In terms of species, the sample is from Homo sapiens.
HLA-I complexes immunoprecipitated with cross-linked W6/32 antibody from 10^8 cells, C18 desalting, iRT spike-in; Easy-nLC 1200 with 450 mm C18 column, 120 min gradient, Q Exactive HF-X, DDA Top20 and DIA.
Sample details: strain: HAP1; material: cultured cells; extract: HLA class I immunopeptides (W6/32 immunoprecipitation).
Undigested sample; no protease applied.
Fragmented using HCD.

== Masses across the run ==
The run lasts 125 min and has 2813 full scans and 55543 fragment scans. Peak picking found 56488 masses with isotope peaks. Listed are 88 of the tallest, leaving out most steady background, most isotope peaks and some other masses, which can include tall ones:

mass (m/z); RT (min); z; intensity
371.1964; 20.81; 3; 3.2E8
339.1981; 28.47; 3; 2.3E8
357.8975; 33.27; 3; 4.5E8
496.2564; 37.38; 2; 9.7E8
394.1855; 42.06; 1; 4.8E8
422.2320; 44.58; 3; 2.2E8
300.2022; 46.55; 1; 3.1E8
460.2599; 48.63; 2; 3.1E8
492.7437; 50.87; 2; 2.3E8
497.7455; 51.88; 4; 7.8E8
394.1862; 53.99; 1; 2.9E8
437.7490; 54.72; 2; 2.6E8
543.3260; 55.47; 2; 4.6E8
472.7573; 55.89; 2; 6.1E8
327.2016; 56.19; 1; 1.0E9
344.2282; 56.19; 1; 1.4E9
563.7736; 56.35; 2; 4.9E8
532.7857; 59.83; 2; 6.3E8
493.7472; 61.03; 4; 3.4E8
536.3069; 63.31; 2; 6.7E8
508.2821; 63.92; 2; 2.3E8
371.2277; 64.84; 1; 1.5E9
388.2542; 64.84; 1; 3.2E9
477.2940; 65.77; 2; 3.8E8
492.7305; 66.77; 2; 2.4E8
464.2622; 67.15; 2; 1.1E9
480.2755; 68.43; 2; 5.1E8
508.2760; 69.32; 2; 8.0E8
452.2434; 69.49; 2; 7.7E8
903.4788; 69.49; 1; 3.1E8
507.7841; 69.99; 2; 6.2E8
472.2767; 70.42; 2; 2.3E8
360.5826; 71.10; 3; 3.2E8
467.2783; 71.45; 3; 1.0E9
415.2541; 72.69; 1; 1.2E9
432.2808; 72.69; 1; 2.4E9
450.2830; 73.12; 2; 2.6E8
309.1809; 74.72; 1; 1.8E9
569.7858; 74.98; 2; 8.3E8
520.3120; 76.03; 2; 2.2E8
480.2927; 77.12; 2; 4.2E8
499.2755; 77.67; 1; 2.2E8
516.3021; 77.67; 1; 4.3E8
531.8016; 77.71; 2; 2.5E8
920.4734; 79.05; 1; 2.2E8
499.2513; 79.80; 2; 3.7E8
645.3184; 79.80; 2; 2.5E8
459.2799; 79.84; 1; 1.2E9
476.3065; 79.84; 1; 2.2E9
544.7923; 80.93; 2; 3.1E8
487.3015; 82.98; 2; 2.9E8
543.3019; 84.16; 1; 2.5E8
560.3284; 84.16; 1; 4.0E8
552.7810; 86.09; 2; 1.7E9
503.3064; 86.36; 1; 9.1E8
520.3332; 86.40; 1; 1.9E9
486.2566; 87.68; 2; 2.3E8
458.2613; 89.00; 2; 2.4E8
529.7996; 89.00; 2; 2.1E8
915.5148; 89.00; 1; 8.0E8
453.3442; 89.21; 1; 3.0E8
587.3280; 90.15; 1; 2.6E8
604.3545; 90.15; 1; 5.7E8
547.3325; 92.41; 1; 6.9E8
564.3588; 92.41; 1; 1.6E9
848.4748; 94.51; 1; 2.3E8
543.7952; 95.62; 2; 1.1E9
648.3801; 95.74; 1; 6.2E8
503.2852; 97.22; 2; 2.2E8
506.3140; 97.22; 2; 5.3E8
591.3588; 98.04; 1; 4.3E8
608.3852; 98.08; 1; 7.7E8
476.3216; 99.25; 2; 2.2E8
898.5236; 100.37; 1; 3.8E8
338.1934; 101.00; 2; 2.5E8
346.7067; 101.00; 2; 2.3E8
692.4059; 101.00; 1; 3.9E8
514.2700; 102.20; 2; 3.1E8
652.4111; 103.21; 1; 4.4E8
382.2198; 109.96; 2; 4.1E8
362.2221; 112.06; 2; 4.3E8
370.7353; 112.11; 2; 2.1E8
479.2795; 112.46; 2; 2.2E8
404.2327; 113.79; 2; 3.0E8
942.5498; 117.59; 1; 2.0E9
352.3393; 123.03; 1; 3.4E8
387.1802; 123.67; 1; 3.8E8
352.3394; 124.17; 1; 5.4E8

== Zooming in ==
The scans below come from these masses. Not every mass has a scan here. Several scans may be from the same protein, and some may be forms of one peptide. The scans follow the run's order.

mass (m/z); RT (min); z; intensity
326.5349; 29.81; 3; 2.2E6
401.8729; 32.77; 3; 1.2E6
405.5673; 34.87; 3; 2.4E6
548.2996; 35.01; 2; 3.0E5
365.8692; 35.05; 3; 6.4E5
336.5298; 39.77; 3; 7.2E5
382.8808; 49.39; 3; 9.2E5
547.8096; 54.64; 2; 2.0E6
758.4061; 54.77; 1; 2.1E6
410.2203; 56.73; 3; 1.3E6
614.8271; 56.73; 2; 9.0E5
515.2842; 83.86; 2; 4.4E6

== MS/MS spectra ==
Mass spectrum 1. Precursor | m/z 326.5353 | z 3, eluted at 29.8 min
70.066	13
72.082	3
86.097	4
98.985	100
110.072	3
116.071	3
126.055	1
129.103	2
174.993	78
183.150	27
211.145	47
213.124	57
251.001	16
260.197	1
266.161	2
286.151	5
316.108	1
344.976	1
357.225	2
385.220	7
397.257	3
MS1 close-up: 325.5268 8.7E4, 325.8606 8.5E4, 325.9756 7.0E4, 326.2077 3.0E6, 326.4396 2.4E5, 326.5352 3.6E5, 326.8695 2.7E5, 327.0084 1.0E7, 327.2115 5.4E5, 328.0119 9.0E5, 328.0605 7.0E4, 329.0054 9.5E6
Peak annotations: 70.066 (imm P) | 72.082 (imm V) | 86.097 (imm L/I) | 110.072 (imm H) | 357.225 (a3) | 385.220 (b3) | 397.257 (y3)
Possible identities:
#1 VERPVKHL, probability 85%

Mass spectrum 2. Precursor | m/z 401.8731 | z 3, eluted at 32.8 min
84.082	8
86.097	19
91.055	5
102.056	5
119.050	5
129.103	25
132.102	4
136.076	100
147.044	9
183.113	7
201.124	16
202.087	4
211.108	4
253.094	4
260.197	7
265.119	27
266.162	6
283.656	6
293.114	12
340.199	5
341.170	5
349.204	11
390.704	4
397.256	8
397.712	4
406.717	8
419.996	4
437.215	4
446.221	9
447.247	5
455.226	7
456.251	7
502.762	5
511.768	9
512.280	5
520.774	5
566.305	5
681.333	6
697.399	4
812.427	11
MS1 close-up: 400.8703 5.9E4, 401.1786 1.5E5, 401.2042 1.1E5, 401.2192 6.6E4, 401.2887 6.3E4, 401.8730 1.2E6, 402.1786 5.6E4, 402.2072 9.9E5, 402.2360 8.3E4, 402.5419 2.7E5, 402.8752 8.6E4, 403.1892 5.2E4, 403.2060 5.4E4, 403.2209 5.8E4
Peak annotations: 84.082 (imm K-NH3) | 86.097 (imm L/I) | 102.056 (imm E) | 132.102 (y1) | 136.076 (imm Y) | 253.094 (internal-DH) | 260.197 (y2) | 265.119 (a2) | 266.162 (internal-HK) | 293.114 (b2) | 340.199 (y6-H2O^2) | 349.204 (y6^2) | 397.256 (y3) | 397.712 (y7-H2O^2) | 406.717 (y7^2) | 447.247 (y8-H2O^2) | 456.251 (y8^2) | 511.768 (y9-H2O^2) | 512.280 (y4) | 520.774 (y9^2) | 697.399 (y6) | 812.427 (y7)
Possible identities:
#1 YEVDGKDHKI, probability 99%

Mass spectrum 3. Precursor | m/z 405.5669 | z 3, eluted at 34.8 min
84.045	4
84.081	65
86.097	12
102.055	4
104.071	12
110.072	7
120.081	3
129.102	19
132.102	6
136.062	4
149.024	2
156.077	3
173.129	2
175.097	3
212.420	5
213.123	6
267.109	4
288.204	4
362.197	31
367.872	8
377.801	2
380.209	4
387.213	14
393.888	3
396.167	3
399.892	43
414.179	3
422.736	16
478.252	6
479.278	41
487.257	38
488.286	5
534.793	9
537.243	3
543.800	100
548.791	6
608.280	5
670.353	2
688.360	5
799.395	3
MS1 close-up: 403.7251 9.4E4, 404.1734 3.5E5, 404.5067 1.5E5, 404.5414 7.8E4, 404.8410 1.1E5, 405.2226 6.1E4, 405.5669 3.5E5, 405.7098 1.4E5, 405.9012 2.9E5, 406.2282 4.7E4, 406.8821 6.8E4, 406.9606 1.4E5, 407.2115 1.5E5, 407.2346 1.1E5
Peak annotations: 84.045 (imm E-H2O) | 84.081 (imm K-NH3) | 86.097 (imm L/I) | 102.055 (imm E) | 132.102 (y1) | 288.204 (y2) | 399.892 (parent-NH3^3) | 422.736 (y7^2) | 479.278 (y8^2) | 488.286 (y4) | 534.793 (y9-H2O^2) | 543.800 (y9^2) | 670.353 (y6-H2O) | 688.360 (y6)
Possible identities:
#1 KELRAEAERL, probability 99%

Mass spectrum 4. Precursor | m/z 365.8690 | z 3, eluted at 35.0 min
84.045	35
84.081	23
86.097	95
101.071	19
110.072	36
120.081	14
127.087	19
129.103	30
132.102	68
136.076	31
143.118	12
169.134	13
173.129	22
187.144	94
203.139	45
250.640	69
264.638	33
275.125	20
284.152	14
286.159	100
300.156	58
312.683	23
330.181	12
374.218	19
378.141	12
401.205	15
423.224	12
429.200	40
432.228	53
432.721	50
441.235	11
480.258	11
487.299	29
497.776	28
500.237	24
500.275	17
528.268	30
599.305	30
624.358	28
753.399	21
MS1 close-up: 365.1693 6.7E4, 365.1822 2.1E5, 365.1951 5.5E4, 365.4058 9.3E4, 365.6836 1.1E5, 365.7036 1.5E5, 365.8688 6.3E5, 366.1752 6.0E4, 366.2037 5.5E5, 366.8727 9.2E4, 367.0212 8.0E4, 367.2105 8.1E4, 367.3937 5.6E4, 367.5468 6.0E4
Peak annotations: 84.045 (imm E-H2O) | 86.097 (imm L/I) | 101.071 (imm Q) | 110.072 (imm H) | 187.144 (a2) | 312.683 (y5^2) | 374.218 (y3) | 432.228 (y7-H2O^2) | 432.721 (y7-NH3^2) | 441.235 (y7^2) | 487.299 (y4) | 497.776 (y8^2) | 624.358 (y5) | 753.399 (y6)
Possible identities:
#1 TLQEHLRQA, probability 99%

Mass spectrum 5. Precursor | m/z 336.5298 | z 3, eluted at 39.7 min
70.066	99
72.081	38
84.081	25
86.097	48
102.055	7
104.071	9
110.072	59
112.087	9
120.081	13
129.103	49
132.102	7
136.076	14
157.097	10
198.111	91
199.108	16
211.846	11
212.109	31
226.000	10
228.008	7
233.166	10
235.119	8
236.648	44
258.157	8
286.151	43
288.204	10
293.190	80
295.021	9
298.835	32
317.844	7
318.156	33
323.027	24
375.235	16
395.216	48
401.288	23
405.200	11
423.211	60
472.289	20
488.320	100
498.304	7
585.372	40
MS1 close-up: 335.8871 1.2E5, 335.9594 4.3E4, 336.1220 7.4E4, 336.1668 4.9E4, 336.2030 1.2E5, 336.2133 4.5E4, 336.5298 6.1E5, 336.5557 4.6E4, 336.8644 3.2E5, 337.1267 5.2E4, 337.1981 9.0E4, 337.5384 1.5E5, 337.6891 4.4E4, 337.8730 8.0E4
Peak annotations: 70.066 (imm P) | 86.097 (imm L/I) | 102.055 (imm E) | 110.072 (imm H) | 112.087 (imm R-NH3) | 132.102 (y1) | 212.109 (b3^2) | 235.119 (internal-HP) | 258.157 (a2) | 286.151 (b2) | 288.204 (y2) | 293.190 (y5^2) | 395.216 (a3) | 401.288 (y3) | 405.200 (b3-H2O) | 423.211 (b3) | 488.320 (y4) | 585.372 (y5)
Possible identities:
#1 REHPSLRL, probability 99%

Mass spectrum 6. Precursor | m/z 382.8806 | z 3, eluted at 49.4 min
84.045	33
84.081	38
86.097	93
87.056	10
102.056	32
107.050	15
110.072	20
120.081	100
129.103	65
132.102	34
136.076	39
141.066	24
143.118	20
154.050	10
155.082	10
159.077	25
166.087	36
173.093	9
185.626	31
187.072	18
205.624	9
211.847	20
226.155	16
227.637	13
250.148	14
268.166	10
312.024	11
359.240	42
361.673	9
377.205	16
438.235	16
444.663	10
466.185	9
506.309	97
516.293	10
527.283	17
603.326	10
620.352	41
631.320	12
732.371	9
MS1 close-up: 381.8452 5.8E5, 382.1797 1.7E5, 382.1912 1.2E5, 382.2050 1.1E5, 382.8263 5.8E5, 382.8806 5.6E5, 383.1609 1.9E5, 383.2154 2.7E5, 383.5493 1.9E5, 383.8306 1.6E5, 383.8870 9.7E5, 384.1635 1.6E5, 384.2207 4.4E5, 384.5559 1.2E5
Peak annotations: 84.045 (imm E-H2O) | 84.081 (imm K-NH3) | 86.097 (imm L/I) | 87.056 (imm N) | 102.056 (imm E) | 120.081 (imm F) | 132.102 (y1) | 155.082 (internal-TA-H2O) | 173.093 (internal-TA) | 226.155 (b2) | 359.240 (y3) | 377.205 (parent-NH3^3) | 506.309 (y4) | 527.283 (b5) | 603.326 (y5-NH3) | 620.352 (y5) | 732.371 (y6-NH3)
Possible identities:
#1 PKTAENFRAL, probability 99%

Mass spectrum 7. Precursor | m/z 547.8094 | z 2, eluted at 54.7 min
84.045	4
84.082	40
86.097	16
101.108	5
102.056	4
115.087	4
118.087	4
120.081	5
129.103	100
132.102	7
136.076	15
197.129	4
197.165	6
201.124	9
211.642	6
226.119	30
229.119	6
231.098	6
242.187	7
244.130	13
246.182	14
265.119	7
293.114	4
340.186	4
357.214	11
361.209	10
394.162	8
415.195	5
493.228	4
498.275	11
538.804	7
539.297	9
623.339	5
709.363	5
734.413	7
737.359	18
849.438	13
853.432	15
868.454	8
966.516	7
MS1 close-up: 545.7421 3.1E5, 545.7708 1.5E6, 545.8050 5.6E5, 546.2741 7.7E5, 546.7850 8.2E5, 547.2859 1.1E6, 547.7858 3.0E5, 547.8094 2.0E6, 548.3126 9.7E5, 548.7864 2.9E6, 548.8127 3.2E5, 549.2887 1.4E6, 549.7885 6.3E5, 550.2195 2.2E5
Peak annotations: 84.045 (imm E-H2O) | 84.082 (imm K-NH3) | 86.097 (imm L/I) | 101.108 (a1) | 102.056 (imm E) | 118.087 (y1) | 136.076 (imm Y) | 242.187 (b2) | 246.182 (y2) | 361.209 (y3) | 394.162 (internal-TEY) | 493.228 (internal-TEYV) | 538.804 (parent-H2O^2) | 539.297 (parent-NH3^2) | 623.339 (y5) | 734.413 (b6) | 849.438 (b7) | 853.432 (y7) | 966.516 (y8)
Possible identities:
#1 KLTEYVDKV, probability 99%

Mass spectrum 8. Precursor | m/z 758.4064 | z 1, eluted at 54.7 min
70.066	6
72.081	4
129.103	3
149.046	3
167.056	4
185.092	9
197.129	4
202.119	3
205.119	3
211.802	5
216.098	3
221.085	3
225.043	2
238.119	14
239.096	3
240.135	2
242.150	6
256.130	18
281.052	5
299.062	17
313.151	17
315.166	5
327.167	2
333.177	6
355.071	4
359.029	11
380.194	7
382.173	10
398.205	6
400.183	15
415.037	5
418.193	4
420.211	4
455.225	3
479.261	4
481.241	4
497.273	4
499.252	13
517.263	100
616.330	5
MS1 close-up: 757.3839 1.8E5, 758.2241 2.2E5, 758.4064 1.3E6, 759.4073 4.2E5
Peak annotations: 70.066 (imm P) | 72.081 (imm V) | 185.092 (internal-PS) | 197.129 (internal-VP) | 205.119 (y2) | 216.098 (internal-SAG) | 238.119 (internal-PSA-H2O) | 242.150 (b3) | 256.130 (internal-PSA) | 313.151 (internal-PSAG) | 315.166 (y4-H2O) | 333.177 (y4) | 400.183 (internal-PSAGS) | 420.211 (y5) | 479.261 (b6-H2O) | 497.273 (b6) | 499.252 (y6-H2O) | 517.263 (y6) | 616.330 (y7)
Possible identities:
#1 AAVPSAGSV, probability 90%
#2 LQPSAKD, probability 10%

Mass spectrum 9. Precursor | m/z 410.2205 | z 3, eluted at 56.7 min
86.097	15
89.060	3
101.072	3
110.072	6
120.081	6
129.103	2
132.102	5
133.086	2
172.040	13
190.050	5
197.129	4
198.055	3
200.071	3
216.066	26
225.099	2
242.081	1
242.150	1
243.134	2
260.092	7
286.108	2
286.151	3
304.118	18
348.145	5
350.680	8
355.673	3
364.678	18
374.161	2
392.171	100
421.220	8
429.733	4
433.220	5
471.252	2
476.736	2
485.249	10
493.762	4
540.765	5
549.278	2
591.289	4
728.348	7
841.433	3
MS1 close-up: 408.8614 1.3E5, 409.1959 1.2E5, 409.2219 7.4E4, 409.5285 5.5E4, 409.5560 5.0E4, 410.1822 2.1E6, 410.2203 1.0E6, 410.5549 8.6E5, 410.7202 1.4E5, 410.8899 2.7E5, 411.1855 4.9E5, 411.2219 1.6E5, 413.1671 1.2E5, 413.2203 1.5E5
Peak annotations: 86.097 (imm L/I) | 101.072 (imm Q) | 110.072 (imm H) | 120.081 (imm F) | 132.102 (y1) | 242.150 (y2-H2O) | 243.134 (y2-NH3) | 286.151 (b2) | 355.673 (b6-H2O^2) | 364.678 (b6^2) | 421.220 (b7^2) | 433.220 (b3) | 476.736 (b8-NH3^2) | 485.249 (b8^2) | 540.765 (b9-NH3^2) | 549.278 (b9^2) | 591.289 (b5) | 728.348 (b6) | 841.433 (b7)
Possible identities:
#1 REFASHLQQL, probability 99%

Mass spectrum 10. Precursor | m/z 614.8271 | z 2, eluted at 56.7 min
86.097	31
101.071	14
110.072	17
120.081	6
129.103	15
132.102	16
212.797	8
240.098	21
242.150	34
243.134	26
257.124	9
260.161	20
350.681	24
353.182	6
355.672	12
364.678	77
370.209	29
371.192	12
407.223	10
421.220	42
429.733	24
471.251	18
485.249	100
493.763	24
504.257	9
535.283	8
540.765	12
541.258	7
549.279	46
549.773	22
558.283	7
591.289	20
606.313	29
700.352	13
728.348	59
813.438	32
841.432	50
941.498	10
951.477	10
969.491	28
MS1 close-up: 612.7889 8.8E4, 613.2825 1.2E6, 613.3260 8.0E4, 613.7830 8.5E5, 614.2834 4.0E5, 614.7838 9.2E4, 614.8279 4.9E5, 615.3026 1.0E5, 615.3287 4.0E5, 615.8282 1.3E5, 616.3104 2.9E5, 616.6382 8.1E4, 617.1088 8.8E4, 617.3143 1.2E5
Same neutral mass as scan 9, in a different charge state and at about the same time. Recurring here: that scan's b5, b6, b6^2, b7, b7^2, b8^2, b9^2 and y1.
Peak annotations: 86.097 (imm L/I) | 101.071 (imm Q) | 110.072 (imm H) | 120.081 (imm F) | 132.102 (y1) | 242.150 (y2-H2O) | 243.134 (y2-NH3) | 257.124 (internal-QQ) | 260.161 (y2) | 355.672 (b6-H2O^2) | 364.678 (b6^2) | 370.209 (y3-H2O) | 371.192 (y3-NH3) | 421.220 (b7^2) | 485.249 (b8^2) | 504.257 (b4) | 540.765 (b9-NH3^2) | 549.279 (b9^2) | 591.289 (b5) | 606.313 (parent-NH3^2) | 700.352 (a6) | 728.348 (b6) | 813.438 (a7) | 841.432 (b7) | 941.498 (a8) | 951.477 (b8-H2O) | 969.491 (b8)
Possible identities:
#1 REFASHLQQL, probability 99%

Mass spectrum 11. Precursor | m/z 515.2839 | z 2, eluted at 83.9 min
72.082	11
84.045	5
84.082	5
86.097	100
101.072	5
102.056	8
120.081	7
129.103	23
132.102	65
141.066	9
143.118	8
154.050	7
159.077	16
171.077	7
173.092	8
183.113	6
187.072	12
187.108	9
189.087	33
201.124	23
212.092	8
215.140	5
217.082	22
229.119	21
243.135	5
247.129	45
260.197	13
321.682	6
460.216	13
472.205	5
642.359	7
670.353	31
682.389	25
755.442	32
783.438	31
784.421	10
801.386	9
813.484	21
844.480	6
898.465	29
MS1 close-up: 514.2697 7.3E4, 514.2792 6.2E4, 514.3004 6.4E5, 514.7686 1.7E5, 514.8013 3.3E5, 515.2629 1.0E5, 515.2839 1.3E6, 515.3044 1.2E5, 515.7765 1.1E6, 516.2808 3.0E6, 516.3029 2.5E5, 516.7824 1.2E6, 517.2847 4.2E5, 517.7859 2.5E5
Peak annotations: 84.045 (imm E-H2O) | 86.097 (imm L/I) | 102.056 (imm E) | 132.102 (y1) | 189.087 (a2) | 217.082 (b2) | 229.119 (y2-H2O) | 247.129 (y2) | 460.216 (b4) | 642.359 (a6) | 670.353 (b6) | 755.442 (a7) | 783.438 (b7) | 813.484 (y7) | 898.465 (b8)
Possible identities:
#1 SESRPLIDL, probability 99%

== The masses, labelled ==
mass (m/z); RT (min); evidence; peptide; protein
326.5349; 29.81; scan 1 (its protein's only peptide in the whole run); VERPVKHL; WDR93 (rests on one peptide)
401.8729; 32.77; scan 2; YEVDGKDHKI; KAT8
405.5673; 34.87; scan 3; KELRAEAERL; NUMA1
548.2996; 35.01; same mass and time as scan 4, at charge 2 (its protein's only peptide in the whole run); TLQEHLRQA; CEP85 (rests on one peptide)
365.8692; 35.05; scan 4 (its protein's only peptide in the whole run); TLQEHLRQA; CEP85 (rests on one peptide)
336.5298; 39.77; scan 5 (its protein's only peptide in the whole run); REHPSLRL; SURF2 (rests on one peptide)
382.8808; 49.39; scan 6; PKTAENFRAL; PPIA (or a close relative)
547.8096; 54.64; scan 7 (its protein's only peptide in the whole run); KLTEYVDKV; GALNT18 (rests on one peptide)
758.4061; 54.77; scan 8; AAVPSAGSV; SCRIB
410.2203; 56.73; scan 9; REFASHLQQL; NUMA1
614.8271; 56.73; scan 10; REFASHLQQL; NUMA1
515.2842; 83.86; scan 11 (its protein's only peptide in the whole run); SESRPLIDL; GTSE1 (rests on one peptide)

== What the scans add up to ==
- Scans 3, 9 and 10: 2 peptides of Nuclear mitotic apparatus protein 1 (NUMA1, Q14980). These scans cover residues 328-337 and 1646-1655 of its 2115 residues.